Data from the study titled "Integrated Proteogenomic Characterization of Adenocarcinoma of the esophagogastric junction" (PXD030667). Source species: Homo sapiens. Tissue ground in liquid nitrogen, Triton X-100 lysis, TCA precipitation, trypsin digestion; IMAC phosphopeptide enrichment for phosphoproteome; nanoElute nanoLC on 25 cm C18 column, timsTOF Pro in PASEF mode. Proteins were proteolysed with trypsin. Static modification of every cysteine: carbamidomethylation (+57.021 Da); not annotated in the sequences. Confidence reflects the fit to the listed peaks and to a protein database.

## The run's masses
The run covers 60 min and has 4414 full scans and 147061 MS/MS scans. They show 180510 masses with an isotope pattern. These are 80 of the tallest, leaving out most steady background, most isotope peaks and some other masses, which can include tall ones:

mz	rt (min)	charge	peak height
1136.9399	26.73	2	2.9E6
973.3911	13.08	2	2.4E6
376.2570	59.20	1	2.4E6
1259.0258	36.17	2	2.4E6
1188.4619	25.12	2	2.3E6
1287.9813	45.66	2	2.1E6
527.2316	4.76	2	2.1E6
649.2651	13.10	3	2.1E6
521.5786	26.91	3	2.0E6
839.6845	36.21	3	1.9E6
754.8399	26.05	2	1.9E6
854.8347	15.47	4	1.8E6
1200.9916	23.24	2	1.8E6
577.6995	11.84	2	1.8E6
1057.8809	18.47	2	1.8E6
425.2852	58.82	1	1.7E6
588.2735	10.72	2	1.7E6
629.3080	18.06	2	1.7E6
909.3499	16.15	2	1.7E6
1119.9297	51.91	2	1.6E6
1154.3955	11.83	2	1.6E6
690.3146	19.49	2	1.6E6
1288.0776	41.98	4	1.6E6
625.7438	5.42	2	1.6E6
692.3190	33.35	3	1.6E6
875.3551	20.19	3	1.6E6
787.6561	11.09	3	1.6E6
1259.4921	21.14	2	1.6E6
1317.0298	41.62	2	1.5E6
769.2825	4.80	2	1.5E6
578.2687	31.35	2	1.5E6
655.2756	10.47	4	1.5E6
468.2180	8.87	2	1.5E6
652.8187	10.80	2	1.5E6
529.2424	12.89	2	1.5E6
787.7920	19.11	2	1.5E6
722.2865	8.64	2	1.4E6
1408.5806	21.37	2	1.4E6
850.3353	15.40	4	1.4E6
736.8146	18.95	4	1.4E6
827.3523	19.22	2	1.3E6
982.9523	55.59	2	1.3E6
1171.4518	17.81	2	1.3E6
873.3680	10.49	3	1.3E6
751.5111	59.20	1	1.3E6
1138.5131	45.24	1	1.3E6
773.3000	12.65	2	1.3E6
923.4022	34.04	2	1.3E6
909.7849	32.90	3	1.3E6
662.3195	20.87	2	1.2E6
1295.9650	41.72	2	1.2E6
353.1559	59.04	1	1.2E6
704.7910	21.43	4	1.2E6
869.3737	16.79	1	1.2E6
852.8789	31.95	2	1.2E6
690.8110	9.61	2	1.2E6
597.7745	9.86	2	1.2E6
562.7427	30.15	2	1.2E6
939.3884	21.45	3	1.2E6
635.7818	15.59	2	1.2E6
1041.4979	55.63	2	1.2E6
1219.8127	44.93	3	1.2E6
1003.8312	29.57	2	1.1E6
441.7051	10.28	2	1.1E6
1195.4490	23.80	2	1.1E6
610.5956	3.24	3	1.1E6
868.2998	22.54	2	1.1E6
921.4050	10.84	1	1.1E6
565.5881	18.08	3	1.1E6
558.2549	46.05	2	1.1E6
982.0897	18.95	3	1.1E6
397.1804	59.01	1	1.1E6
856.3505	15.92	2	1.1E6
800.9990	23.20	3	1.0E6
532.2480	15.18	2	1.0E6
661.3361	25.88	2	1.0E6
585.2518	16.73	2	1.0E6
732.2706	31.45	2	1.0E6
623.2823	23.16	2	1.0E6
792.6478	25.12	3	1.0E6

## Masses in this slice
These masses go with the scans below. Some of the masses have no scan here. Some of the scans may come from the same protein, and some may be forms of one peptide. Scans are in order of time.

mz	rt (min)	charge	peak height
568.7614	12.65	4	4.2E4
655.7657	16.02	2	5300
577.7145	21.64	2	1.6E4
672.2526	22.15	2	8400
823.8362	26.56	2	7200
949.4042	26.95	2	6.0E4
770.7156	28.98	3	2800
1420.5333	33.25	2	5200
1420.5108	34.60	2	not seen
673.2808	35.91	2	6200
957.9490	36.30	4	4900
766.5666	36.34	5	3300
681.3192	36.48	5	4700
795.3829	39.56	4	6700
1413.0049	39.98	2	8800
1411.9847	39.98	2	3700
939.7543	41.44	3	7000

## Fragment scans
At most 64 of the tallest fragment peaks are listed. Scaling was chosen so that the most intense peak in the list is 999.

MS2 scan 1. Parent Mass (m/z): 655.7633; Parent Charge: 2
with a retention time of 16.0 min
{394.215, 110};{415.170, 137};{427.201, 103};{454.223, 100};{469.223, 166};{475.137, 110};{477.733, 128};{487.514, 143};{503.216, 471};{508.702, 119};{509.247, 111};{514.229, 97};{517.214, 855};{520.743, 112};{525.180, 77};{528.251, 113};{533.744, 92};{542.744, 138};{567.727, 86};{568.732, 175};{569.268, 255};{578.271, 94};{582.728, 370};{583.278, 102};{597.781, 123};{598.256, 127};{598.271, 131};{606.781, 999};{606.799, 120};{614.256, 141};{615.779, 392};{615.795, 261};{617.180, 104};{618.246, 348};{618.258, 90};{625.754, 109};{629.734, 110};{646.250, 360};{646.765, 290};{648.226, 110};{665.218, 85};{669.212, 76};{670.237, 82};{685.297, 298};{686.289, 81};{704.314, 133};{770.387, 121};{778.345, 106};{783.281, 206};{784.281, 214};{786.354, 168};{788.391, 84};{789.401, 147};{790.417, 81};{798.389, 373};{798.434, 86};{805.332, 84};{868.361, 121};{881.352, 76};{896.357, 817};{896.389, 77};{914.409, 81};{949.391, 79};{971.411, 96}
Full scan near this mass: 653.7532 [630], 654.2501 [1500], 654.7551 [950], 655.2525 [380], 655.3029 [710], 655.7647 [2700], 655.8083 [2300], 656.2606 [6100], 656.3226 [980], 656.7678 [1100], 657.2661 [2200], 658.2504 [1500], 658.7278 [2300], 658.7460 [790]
Top candidate: RSNS(+79.97)SGNLHMAG (confidence 0.55) or RS(+79.97)NSSGNLHMAG (confidence 0.45)
Protein: Serine/threonine-protein kinase tousled-like 1 (TLK1, Q9UKI8)
Identified fragments for the leading candidate: y4 = 415.170, y5 = 528.251, y8 = 786.354, b4 = 525.180, b7 = 783.281, b8 = 896.357, b9²⁺ = 517.214, b10²⁺ = 582.728, b11²⁺ = 618.258, b4-H3PO4 = 427.201, b5-H3PO4 = 514.229, b7-H3PO4 = 685.297, b8-H3PO4 = 798.389, b9-NH3²⁺ = 508.702, b10-H3PO4²⁺ = 533.744, b11-H3PO4²⁺ = 569.268, a8 = 868.361, prec-H3PO4²⁺ = 606.781, prec-H2O²⁺ = 646.765

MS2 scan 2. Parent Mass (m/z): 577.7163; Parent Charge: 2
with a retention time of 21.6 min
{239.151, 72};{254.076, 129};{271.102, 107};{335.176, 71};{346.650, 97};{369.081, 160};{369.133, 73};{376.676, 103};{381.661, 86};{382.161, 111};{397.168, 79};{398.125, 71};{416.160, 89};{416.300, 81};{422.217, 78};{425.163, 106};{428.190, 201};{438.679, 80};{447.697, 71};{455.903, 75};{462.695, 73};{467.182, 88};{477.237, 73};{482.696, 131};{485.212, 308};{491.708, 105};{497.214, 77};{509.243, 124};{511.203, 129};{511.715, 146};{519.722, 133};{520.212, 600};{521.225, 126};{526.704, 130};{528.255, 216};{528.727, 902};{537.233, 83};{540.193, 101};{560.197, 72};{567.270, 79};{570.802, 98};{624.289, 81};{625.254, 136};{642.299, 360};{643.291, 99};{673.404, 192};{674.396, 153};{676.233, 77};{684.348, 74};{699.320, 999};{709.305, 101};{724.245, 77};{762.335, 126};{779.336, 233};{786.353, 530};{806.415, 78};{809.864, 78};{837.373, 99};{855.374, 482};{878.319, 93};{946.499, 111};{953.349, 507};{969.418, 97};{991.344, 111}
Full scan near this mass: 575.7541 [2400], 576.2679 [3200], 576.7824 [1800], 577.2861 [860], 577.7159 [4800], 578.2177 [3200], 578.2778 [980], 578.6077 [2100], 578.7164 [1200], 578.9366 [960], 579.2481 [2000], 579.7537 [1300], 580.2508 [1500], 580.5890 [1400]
Top candidate: SNS(+79.97)SGNLHMAG (confidence 0.98)
Protein: Serine/threonine-protein kinase tousled-like 1 (TLK1, Q9UKI8)
Identified fragments: y5 = 528.255, y6 = 642.299, y7 = 699.320, y8 = 786.353, y9 = 953.349, b3 = 369.081, b10²⁺ = 540.193, y9-H3PO4 = 855.374, y9-H3PO4²⁺ = 428.190, y10-H3PO4 = 969.418, y10-H3PO4²⁺ = 485.212, b3-H3PO4 = 271.102, b8-H3PO4 = 779.336, b9-NH3 = 991.344, prec-H3PO4²⁺ = 528.727

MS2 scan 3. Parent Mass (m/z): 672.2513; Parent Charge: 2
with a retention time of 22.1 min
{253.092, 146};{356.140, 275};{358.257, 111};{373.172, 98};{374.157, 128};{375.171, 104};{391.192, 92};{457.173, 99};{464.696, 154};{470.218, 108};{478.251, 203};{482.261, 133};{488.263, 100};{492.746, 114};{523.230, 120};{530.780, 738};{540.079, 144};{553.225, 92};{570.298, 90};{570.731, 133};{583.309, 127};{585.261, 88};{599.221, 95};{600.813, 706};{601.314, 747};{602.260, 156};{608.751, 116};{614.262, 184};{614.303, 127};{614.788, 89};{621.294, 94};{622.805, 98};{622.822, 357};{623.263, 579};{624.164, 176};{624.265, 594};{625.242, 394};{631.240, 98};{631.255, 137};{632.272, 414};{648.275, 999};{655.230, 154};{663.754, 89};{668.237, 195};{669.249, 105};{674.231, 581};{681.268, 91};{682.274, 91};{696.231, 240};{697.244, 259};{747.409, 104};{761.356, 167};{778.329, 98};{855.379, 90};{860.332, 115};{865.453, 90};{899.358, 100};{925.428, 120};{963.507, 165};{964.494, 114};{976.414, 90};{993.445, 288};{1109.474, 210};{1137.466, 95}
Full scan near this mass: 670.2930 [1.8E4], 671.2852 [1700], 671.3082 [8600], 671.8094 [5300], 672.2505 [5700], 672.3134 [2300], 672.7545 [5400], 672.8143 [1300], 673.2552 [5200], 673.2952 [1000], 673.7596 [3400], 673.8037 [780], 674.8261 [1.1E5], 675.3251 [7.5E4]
Top candidate: HDS(+79.97)YIPCSER (confidence 0.90)
Protein: ARF GTPase-activating protein GIT2 (GIT2, Q14161)
Identified fragments: y3 = 391.192, y5 = 648.275, y6 = 761.356, b2 = 253.092, b5 = 696.231, y8-H3PO4 = 993.445, a5 = 668.237, prec-H3PO4²⁺ = 623.263

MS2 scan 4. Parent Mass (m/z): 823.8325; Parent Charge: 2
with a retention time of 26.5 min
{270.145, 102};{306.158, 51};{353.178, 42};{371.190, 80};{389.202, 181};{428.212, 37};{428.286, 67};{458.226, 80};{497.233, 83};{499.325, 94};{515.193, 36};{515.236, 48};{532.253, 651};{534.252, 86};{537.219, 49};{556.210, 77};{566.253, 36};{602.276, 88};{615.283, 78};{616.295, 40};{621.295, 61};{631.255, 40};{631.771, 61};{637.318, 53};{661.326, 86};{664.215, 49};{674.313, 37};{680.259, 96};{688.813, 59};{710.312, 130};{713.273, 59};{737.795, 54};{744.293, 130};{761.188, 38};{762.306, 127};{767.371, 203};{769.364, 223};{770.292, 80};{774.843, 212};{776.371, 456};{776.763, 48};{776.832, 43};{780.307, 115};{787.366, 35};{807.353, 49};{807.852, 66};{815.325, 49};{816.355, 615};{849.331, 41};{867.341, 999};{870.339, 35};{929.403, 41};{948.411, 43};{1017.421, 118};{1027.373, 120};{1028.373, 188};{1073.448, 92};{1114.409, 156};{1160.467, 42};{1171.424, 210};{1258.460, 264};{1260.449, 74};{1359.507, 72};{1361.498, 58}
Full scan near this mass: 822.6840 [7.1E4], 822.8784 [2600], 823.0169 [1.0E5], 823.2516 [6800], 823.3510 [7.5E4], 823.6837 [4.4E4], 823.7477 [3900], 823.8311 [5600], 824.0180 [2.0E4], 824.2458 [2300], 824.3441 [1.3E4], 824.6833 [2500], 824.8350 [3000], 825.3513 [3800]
Top candidate: SSITSGSCPGT(+79.97)PEMR (confidence 0.99)
Protein: Protein TANC2 (TANC2, Q9HCD6)
Identified fragments: y2 = 306.158, y4 = 532.253, y5 = 713.273, y6 = 770.292, y7 = 867.341, y8 = 1027.373, y9 = 1114.409, y10 = 1171.424, y11 = 1258.460, y12 = 1359.507, y12²⁺ = 680.259, b4 = 389.202, b8 = 780.307, y5-H3PO4 = 615.283, y7-H3PO4 = 769.364, y7-H2O = 849.331, y8-H3PO4 = 929.403, y10-H3PO4 = 1073.448, y10-H3PO4²⁺ = 537.219, y11-H3PO4 = 1160.467, b3-H2O = 270.145, b4-H2O = 371.190, b5-H2O = 458.226, b6-H2O = 515.236, b7-H2O = 602.276, b8-H2O = 762.306, b11-H3PO4 = 1017.421, prec-H3PO4²⁺ = 774.843, prec-NH3²⁺ = 815.325

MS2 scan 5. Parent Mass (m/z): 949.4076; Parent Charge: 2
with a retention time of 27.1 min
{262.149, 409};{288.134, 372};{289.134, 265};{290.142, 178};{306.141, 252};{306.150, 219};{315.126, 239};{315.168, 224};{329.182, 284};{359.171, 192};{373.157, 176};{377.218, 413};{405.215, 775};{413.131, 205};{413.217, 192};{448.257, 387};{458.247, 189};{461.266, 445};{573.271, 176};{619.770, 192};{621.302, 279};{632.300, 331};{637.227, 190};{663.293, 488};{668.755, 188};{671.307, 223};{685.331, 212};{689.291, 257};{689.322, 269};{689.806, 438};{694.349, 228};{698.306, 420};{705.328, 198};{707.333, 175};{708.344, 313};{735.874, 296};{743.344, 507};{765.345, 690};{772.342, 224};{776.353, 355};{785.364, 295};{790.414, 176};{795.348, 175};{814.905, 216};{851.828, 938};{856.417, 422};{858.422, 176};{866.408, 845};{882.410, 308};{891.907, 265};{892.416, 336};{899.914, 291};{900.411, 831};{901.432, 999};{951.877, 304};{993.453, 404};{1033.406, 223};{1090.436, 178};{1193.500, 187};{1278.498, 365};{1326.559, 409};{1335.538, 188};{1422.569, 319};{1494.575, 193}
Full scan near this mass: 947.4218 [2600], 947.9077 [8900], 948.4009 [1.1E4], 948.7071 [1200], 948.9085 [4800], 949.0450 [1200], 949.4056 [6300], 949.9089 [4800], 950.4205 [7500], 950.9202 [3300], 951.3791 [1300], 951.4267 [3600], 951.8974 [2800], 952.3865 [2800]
Top candidate: FTGVASGSTGS(+79.97)TGSCSVGAK (confidence 0.95)
Protein: Serine/threonine-protein kinase tousled-like 1 (TLK1, Q9UKI8)
Identified fragments: y5 = 461.266, y6 = 621.302, y7 = 708.344, y8 = 765.345, y9 = 866.408, y10 = 1033.406, y11 = 1090.436, y13 = 1278.498, y14 = 1335.538, y15 = 1422.569, b3 = 306.141, b4 = 405.215, b8 = 707.333, y16-H3PO4²⁺ = 698.306, y18-H3PO4²⁺ = 776.353, b3-H2O = 288.134, b5-H2O = 458.247, b8-H2O = 689.322, a4 = 377.218, prec-H3PO4²⁺ = 900.411, int. GVAS = 315.168, int. TGVA = 329.182

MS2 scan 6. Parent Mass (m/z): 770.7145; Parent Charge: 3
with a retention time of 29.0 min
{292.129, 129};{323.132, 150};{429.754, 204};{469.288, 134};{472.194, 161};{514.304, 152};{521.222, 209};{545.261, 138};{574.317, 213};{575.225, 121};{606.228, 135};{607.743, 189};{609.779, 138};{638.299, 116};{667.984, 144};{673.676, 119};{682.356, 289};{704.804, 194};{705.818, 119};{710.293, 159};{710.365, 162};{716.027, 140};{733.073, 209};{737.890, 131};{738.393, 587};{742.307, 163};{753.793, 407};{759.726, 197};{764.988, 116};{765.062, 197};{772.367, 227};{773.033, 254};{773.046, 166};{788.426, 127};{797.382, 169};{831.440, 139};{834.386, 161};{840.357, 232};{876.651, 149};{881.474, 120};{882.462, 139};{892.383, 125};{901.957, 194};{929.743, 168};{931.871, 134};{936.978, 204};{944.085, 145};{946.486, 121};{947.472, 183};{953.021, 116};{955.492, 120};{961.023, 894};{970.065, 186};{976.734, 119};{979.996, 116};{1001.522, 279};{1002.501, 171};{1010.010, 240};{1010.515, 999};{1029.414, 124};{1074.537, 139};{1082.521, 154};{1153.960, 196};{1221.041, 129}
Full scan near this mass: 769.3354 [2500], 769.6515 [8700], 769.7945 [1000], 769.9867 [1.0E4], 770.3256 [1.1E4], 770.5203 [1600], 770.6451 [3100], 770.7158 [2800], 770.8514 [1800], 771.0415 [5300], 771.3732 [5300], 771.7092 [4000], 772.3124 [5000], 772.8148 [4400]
Top candidate: YQQETSVSQLPGRPKS(+79.97)PLSK (confidence 0.50) or YQQETSVSQLPGRPKSPLS(+79.97)K (confidence 0.05)
Protein: Protein TANC2 (TANC2, Q9HCD6), if the peptide is right
Identified fragments for the leading candidate: y13²⁺ = 737.890, y16²⁺ = 881.474, y18²⁺ = 1010.010, y18³⁺ = 673.676, b2 = 292.129, b19²⁺ = 1082.521, y17-H2O²⁺ = 936.978, y18-H3PO4²⁺ = 961.023

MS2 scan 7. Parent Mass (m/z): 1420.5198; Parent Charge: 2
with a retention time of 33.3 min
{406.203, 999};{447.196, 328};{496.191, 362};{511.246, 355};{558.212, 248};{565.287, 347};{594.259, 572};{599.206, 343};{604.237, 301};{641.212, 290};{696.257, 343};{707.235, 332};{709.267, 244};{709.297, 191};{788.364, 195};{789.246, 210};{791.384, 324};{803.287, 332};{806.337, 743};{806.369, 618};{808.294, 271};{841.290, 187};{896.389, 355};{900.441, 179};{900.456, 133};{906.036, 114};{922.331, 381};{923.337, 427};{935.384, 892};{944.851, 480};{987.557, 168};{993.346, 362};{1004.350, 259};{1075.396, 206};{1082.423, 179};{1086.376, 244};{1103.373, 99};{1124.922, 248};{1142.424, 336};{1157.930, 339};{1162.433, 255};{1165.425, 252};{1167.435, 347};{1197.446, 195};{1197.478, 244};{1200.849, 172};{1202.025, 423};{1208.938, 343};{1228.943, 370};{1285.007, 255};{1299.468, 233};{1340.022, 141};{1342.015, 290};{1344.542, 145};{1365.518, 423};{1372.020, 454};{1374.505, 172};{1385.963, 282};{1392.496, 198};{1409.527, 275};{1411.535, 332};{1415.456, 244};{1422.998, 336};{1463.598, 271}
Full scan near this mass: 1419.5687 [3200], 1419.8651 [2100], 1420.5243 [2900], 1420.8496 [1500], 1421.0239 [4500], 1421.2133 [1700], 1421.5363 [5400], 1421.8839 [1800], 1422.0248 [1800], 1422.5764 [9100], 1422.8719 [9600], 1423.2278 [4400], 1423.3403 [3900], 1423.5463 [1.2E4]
Top candidate: QNSTPESDYDNT(+79.97)PNDM(+15.99)EPDGMGSSR (confidence 0.35) or QNST(+79.97)PESDYDNTPNDM(+15.99)EPDGMGSSR (confidence 0.25) or QNS(+79.97)TPESDYDNTPNDM(+15.99)EPDGMGSSR (confidence 0.15) or QNSTPES(+79.97)DYDNTPNDM(+15.99)EPDGMGSSR (confidence 0.15)
Protein: ARF GTPase-activating protein GIT2 (GIT2, Q14161)
Identified fragments for the leading candidate: y4 = 406.203, y6 = 594.259, y7 = 709.297, y8 = 806.337, y9 = 935.384, y10 = 1082.423, y11 = 1197.446, y23²⁺ = 1299.468, y13-CH4SO = 1344.542, y13-NH3²⁺ = 696.257, b12-NH3 = 1415.456, prec-H2O²⁺ = 1411.535

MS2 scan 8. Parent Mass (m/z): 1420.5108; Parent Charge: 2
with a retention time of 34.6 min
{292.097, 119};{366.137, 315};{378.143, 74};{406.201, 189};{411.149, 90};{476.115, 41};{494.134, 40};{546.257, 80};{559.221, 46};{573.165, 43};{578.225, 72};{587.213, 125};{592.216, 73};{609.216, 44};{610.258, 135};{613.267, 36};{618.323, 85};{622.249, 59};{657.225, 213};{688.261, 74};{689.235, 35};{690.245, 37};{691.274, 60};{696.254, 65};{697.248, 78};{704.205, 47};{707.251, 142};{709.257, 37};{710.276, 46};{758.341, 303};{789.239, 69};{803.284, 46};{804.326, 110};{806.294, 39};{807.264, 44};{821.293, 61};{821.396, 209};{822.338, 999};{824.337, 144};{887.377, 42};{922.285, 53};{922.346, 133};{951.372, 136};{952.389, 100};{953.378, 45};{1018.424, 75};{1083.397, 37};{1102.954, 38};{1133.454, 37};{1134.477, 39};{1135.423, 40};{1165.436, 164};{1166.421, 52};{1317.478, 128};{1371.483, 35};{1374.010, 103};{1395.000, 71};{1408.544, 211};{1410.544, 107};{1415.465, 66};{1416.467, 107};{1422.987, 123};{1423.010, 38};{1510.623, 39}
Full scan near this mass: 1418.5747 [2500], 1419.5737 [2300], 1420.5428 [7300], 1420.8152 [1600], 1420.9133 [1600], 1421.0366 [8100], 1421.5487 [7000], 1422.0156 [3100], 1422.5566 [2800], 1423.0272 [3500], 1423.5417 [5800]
Top candidate: QNST(+79.97)PESDYDNTPNDMEPDGM(+15.99)GSSR (confidence 0.55) or QNS(+79.97)TPESDYDNTPNDMEPDGM(+15.99)GSSR (confidence 0.30)
Protein: ARF GTPase-activating protein GIT2 (GIT2, Q14161)
Identified fragments for the leading candidate: y4 = 406.201, y6 = 610.258, y8 = 822.338, y9 = 951.372, y13 = 1408.544, y21²⁺ = 1165.436, y6-CH4SO = 546.257, y8-CH4SO = 758.341, y8-H2O = 804.326, y9-CH4SO = 887.377, y10-CH4SO = 1018.424, y13-NH3²⁺ = 696.254, b8-NH3 = 922.285, b12-NH3 = 1415.465, int. M(+15.99)GS = 292.097, int. PNDME = 587.213, int. PESDYD = 707.251, b12-NH3 13C = 1416.467

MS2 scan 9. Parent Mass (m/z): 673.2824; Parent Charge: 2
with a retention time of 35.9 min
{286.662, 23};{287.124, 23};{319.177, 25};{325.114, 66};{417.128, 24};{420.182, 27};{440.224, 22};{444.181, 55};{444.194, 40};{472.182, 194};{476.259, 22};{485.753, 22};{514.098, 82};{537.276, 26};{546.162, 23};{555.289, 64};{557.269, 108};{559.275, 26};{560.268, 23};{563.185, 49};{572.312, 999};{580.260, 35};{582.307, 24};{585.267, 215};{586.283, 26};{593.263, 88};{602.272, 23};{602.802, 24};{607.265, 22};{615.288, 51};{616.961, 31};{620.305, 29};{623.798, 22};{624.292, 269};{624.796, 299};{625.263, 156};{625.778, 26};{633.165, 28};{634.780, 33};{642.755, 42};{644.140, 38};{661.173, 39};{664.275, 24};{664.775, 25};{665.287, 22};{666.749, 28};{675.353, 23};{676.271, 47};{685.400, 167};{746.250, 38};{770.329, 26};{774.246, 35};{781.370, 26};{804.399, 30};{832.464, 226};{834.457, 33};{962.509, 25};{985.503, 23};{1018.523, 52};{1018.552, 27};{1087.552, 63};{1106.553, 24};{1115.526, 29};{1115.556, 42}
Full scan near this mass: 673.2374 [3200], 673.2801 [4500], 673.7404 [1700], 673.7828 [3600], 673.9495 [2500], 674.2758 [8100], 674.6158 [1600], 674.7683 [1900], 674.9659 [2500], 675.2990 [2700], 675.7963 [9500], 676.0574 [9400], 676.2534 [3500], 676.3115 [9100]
Top candidate: CS(+79.97)GEFLPQTAR (confidence 0.99)
Protein: Ubiquitin-associated and SH3 domain-containing protein A (UBASH3A, P57075)
Identified fragments: y5 = 572.312, y5²⁺ = 286.662, y6 = 685.400, y7 = 832.464, y9 = 1018.523, y10²⁺ = 593.263, b4 = 514.098, b5 = 661.173, b6 = 774.246, y5-NH3 = 555.289, y10-H3PO4 = 1087.552, b5-H3PO4 = 563.185, b6-H3PO4 = 676.271, a6 = 746.250, prec-H3PO4²⁺ = 624.292, prec-H2O²⁺ = 664.275, prec-NH3²⁺ = 664.775, prec-H3PO4²⁺ 13C = 624.796

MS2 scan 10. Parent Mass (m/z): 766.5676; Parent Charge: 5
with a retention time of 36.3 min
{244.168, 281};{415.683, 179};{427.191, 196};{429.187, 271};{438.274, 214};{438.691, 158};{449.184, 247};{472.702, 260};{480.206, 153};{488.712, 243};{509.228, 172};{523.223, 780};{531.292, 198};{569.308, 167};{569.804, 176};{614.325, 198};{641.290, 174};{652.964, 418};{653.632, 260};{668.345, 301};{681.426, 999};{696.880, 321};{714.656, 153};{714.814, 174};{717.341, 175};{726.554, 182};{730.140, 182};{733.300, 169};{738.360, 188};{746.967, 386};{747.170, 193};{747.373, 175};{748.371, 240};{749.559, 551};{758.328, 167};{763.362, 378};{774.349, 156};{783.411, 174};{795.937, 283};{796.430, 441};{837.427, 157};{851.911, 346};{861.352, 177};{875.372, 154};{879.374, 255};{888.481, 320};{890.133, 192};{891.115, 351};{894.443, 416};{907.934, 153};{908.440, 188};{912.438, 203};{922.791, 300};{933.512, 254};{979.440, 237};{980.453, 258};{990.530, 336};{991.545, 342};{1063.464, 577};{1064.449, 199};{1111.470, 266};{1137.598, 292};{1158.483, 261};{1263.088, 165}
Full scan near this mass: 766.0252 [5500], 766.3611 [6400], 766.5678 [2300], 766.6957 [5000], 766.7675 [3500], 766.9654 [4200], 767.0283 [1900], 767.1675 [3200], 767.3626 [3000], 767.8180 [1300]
Top candidate: SPQNSHSHSTPSSSVRPNS(+79.97)PSPTALAFGDHPIVQPK (confidence 0.25) or SPQNSHSHSTPSSSVRPNSPS(+79.97)PTALAFGDHPIVQPK (confidence 0.20) or S(+79.97)PQNSHSHSTPSSSVRPNSPSPTALAFGDHPIVQPK (confidence 0.10) or SPQNSHSHS(+79.97)TPSSSVRPNSPSPTALAFGDHPIVQPK (confidence 0.05)
Protein: Serine/threonine-protein kinase tousled-like 1 (TLK1, Q9UKI8), if the peptide is right
Identified fragments for the leading candidate: y2 = 244.168, y6 = 681.426, y8 = 933.512, y9 = 990.530, y10 = 1137.598, y10²⁺ = 569.308, y13²⁺ = 696.880, y15²⁺ = 795.937, y26³⁺ = 922.791, b4 = 427.191, b8 = 875.372, b10 = 1063.464, b8-H2O²⁺ = 429.187, b9-H2O²⁺ = 472.702, b10-H2O²⁺ = 523.223, b21-NH3²⁺ = 1111.470, prec-H3PO4⁵⁺ = 746.967, int. SHSH = 449.184, int. PSSSVR = 614.325, y10²⁺ 13C = 569.804, prec-H3PO4⁵⁺ 13C = 747.170, prec-H3PO4⁵⁺ 13C2 = 747.373

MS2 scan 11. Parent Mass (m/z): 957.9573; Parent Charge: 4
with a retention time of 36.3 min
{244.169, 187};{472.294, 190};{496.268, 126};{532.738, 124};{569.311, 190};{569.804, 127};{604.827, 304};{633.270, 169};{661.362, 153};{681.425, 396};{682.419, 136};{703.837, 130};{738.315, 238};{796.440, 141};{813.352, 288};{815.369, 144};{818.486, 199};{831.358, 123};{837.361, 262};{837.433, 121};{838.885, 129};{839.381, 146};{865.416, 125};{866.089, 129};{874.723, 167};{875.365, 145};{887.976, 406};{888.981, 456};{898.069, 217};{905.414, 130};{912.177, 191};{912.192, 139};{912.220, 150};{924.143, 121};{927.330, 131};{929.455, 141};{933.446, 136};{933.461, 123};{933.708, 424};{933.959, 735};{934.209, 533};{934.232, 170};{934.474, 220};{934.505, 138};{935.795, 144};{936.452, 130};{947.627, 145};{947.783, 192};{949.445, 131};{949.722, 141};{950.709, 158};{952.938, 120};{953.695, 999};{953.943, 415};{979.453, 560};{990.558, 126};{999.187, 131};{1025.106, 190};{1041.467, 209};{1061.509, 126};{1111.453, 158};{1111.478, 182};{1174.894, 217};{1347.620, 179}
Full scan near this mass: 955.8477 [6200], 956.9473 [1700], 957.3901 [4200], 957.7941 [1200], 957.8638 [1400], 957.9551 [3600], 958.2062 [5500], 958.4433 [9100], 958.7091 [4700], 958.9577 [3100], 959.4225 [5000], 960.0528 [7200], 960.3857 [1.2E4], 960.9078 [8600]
Top candidate: SPQNSHSHSTPSSSVRPNS(+79.97)PSPTALAFGDHPIVQPK (confidence 0.45) or S(+79.97)PQNSHSHSTPSSSVRPNSPSPTALAFGDHPIVQPK (confidence 0.20) or SPQNSHSHST(+79.97)PSSSVRPNSPSPTALAFGDHPIVQPK (confidence 0.10)
Protein: Serine/threonine-protein kinase tousled-like 1 (TLK1, Q9UKI8), if the peptide is right
Identified fragments for the leading candidate: y2 = 244.169, y6 = 681.425, y7 = 818.486, y10²⁺ = 569.311, y11²⁺ = 604.827, y12²⁺ = 661.362, y17²⁺ = 887.976, b7 = 738.315, b8 = 875.365, b16²⁺ = 838.885, b26³⁺ = 898.069, b6-H2O = 633.270, b21-NH3²⁺ = 1111.478, prec-H3PO4⁴⁺ = 933.461, prec-NH3⁴⁺ = 953.695, b16²⁺ 13C = 839.381, prec-H3PO4⁴⁺ 13C = 933.708, prec-H3PO4⁴⁺ 13C2 = 933.959, prec-H3PO4⁴⁺ 13C3 = 934.209, prec-NH3⁴⁺ 13C = 953.943

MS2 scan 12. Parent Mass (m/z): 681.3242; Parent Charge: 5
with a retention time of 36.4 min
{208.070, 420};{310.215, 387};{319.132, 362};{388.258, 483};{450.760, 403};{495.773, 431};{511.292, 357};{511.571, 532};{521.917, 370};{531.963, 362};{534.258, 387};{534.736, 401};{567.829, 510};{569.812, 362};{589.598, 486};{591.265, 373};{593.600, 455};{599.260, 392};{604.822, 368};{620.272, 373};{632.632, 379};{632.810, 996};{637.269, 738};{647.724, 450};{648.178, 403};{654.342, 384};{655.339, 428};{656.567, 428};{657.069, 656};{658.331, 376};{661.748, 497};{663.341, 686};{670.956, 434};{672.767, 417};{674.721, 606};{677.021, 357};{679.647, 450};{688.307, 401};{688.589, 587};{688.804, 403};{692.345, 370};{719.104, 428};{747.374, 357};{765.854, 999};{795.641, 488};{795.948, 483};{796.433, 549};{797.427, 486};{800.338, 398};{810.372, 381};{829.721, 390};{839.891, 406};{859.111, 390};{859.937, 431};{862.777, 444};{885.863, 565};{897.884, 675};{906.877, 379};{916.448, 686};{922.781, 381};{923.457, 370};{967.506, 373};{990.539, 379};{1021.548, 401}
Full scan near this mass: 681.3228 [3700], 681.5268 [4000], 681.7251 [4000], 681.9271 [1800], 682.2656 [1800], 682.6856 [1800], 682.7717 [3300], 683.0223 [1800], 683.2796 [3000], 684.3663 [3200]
Top candidate: unassigned

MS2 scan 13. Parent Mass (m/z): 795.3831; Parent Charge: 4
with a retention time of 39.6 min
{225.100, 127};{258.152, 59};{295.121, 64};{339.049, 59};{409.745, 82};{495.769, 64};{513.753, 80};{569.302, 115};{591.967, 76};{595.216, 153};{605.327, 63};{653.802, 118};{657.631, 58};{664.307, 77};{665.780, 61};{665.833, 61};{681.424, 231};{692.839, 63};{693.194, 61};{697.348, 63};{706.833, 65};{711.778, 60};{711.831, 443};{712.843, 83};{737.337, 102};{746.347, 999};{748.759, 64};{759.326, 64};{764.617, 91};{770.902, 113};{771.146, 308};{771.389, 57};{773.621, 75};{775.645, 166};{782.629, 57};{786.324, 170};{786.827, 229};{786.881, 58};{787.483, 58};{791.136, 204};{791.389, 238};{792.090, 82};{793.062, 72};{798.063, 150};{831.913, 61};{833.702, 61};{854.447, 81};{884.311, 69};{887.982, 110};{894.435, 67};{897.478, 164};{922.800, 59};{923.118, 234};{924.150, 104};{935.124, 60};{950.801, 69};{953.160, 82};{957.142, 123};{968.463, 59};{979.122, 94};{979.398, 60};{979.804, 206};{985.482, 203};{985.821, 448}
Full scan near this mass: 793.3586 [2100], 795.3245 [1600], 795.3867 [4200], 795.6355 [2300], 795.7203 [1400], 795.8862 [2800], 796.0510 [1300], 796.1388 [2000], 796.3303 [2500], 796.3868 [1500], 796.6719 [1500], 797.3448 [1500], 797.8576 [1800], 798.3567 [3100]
Top candidate: SHSTPSSSVRPNS(+79.97)PSPTALAFGDHPIVQPK (confidence 0.10) or SHST(+79.97)PSSSVRPNSPSPTALAFGDHPIVQPK (confidence 0.05) or SHS(+79.97)TPSSSVRPNSPSPTALAFGDHPIVQPK (confidence 0.05)
Protein: Serine/threonine-protein kinase tousled-like 1 (TLK1, Q9UKI8), if the peptide is right
Identified fragments for the leading candidate: y6 = 681.424, y7²⁺ = 409.745, y9²⁺ = 495.769, y10²⁺ = 569.302, y17²⁺ = 887.982, y26³⁺ = 922.800, y28³⁺ = 985.482, y29⁴⁺ = 773.621, b2 = 225.100, b10²⁺ = 513.753, b19³⁺ = 657.631, b28³⁺ = 979.122, b13-H3PO4²⁺ = 653.802, b15-NH3²⁺ = 786.324, prec-H3PO4⁴⁺ = 770.902, prec-NH3⁴⁺ = 791.136, b15-NH3²⁺ 13C = 786.827, prec-NH3⁴⁺ 13C = 791.389, y28³⁺ 13C = 985.821

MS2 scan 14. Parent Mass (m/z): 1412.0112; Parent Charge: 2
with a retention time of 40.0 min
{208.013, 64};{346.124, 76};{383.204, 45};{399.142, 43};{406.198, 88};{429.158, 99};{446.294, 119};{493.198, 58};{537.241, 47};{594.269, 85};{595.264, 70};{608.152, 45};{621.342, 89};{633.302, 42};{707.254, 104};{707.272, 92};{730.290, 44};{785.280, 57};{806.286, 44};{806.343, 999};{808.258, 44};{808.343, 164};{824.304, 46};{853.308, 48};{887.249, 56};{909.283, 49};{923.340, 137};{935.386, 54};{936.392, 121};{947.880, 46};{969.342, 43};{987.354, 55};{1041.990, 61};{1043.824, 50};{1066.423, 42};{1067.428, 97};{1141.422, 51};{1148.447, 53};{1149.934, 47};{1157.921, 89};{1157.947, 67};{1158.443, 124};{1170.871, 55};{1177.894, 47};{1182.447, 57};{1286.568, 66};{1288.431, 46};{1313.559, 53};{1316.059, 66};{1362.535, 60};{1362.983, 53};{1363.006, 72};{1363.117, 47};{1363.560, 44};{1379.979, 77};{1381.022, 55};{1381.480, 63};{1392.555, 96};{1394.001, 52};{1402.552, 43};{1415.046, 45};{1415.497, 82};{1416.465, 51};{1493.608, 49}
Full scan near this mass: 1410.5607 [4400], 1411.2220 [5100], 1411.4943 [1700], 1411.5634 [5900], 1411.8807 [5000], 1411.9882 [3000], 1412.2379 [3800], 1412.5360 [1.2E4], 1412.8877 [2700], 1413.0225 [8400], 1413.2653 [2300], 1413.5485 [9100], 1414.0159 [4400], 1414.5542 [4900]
Top candidate: (-17.03)-QNST(+79.97)PESDYDNTPNDM(+15.99)EPDGMGSSR (confidence 0.50) or (-17.03)-QNS(+79.97)TPESDYDNTPNDM(+15.99)EPDGMGSSR (confidence 0.20) or (-17.03)-QNSTPES(+79.97)DYDNTPNDM(+15.99)EPDGMGSSR (confidence 0.10) or (-17.03)-QNSTPESDYDNT(+79.97)PNDM(+15.99)EPDGMGSSR (confidence 0.05)
Protein: ARF GTPase-activating protein GIT2 (GIT2, Q14161)
Identified fragments for the leading candidate: y4 = 406.198, y5 = 537.241, y6 = 594.269, y8 = 806.343, y9 = 935.386, b5-H3PO4 = 493.198, b8-H3PO4 = 824.304, b9-H3PO4 = 987.354, prec-H3PO4²⁺ = 1363.006, int. PESD = 429.158

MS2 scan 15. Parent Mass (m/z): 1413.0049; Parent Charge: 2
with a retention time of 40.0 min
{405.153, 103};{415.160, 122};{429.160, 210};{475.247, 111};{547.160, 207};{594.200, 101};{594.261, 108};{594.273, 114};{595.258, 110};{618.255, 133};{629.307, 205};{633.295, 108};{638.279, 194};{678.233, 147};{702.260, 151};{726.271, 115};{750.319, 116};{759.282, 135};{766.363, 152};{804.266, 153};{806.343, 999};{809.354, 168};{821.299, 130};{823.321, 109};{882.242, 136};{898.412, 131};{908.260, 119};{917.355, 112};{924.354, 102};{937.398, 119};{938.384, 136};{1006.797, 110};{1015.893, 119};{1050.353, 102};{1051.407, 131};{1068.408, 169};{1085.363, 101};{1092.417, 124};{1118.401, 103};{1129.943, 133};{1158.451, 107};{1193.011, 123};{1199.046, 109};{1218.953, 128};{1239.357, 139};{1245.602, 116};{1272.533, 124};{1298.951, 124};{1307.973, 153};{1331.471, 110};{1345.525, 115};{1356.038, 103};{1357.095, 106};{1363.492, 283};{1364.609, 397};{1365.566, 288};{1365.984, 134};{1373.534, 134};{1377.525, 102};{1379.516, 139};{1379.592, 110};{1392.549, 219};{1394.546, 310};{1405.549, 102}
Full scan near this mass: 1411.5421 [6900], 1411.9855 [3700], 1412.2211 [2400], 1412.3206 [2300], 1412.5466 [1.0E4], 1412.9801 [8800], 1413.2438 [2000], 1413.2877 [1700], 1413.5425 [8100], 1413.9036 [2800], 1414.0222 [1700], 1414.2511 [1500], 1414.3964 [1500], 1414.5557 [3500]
Top candidate: QNSTPESDYDNT(+79.97)PNDMEPDGMGSSR selected as M+1 (confidence 0.15) or QNST(+79.97)PESDYDNTPNDMEPDGMGSSR selected as M+1 (confidence 0.10) or QNSTPES(+79.97)DYDNTPNDMEPDGMGSSR selected as M+1 (confidence 0.10) or QNS(+79.97)TPESDYDNTPNDMEPDGMGSSR selected as M+1 (confidence 0.05)
Protein: ARF GTPase-activating protein GIT2 (GIT2, Q14161), if the peptide is right
Identified fragments for the leading candidate: y6 = 594.261, y8 = 806.343, y13 = 1392.549

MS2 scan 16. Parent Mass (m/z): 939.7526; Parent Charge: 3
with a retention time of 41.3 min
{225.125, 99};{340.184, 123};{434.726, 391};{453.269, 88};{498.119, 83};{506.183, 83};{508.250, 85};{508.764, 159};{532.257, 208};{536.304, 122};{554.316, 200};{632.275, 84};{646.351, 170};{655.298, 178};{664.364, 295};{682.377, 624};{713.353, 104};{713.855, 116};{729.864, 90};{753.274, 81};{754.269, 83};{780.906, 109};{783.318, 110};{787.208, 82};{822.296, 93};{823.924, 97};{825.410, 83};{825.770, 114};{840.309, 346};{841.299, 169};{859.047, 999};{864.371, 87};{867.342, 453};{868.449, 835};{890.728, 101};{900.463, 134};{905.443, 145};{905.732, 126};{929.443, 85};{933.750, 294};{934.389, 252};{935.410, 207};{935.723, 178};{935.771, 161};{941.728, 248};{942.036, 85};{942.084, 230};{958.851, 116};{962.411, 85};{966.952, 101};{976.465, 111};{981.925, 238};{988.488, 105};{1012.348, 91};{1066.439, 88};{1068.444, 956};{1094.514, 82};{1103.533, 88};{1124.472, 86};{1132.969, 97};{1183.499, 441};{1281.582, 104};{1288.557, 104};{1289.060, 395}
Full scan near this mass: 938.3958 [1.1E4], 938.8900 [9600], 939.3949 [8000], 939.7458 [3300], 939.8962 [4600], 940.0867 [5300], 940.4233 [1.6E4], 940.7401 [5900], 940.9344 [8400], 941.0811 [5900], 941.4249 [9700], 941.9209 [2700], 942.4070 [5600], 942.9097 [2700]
Top candidate: ELPLTQPPSAHSSITSGSCPGT(+79.97)PEMR (confidence 0.85)
Protein: Protein TANC2 (TANC2, Q9HCD6)
Identified fragments: y4 = 532.257, y7 = 867.342, y20²⁺ = 1068.444, y24³⁺ = 859.047, b3 = 340.184, b4 = 453.269, b5 = 554.316, b6 = 682.377, b16²⁺ = 823.924, b2-H2O = 225.125, b5-H2O = 536.304, b6-H2O = 664.364, b19-H2O²⁺ = 966.952, b22-H3PO4²⁺ = 1094.514, prec-H2O³⁺ = 933.750

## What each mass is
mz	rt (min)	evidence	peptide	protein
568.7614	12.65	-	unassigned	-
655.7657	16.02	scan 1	RSNS(+79.97)SGNLHMAG (site uncertain)	TLK1
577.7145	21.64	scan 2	SNS(+79.97)SGNLHMAG	TLK1
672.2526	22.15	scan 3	HDS(+79.97)YIPCSER	GIT2
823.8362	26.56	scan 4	SSITSGSCPGT(+79.97)PEMR	TANC2
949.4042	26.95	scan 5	FTGVASGSTGS(+79.97)TGSCSVGAK	TLK1
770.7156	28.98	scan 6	YQQETSVSQLPGRPKS(+79.97)PLSK (uncertain)	TANC2, if the peptide is right
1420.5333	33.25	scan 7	QNSTPESDYDNT(+79.97)PNDM(+15.99)EPDGMGSSR (site uncertain)	GIT2
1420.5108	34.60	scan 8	QNST(+79.97)PESDYDNTPNDMEPDGM(+15.99)GSSR (site uncertain)	GIT2
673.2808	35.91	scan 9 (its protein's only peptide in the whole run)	CS(+79.97)GEFLPQTAR	UBASH3A (rests on one peptide)
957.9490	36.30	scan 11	SPQNSHSHSTPSSSVRPNS(+79.97)PSPTALAFGDHPIVQPK (only a guess)	TLK1, if the peptide is right
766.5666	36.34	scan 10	SPQNSHSHSTPSSSVRPNS(+79.97)PSPTALAFGDHPIVQPK (only a guess)	TLK1, if the peptide is right
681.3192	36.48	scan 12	unassigned	-
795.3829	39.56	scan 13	SHSTPSSSVRPNS(+79.97)PSPTALAFGDHPIVQPK (only a guess)	TLK1, if the peptide is right
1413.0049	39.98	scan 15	QNSTPESDYDNT(+79.97)PNDMEPDGMGSSR selected as M+1 (only a guess)	GIT2, if the peptide is right
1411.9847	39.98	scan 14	(-17.03)-QNST(+79.97)PESDYDNTPNDM(+15.99)EPDGMGSSR (site uncertain)	GIT2
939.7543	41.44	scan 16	ELPLTQPPSAHSSITSGSCPGT(+79.97)PEMR	TANC2

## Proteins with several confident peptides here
- Scans 1, 2 and 5: 3 peptides of Serine/threonine-protein kinase tousled-like 1 (TLK1, Q9UKI8). These scans cover residues 67-86 and 740-751 of its 766 residues. Scans 10, 11 and 13 may belong here too.
- Scans 3, 7, 8 and 14: 2 peptides of ARF GTPase-activating protein GIT2 (GIT2, Q14161). These scans cover residues 584-608 and 666-675 of its 759 residues. Scan 15 may belong here too.
- Scans 4 and 16: 2 peptides of Protein TANC2 (TANC2, Q9HCD6). These scans cover residues 413-438 of its 1990 residues. Scan 6 may belong here too.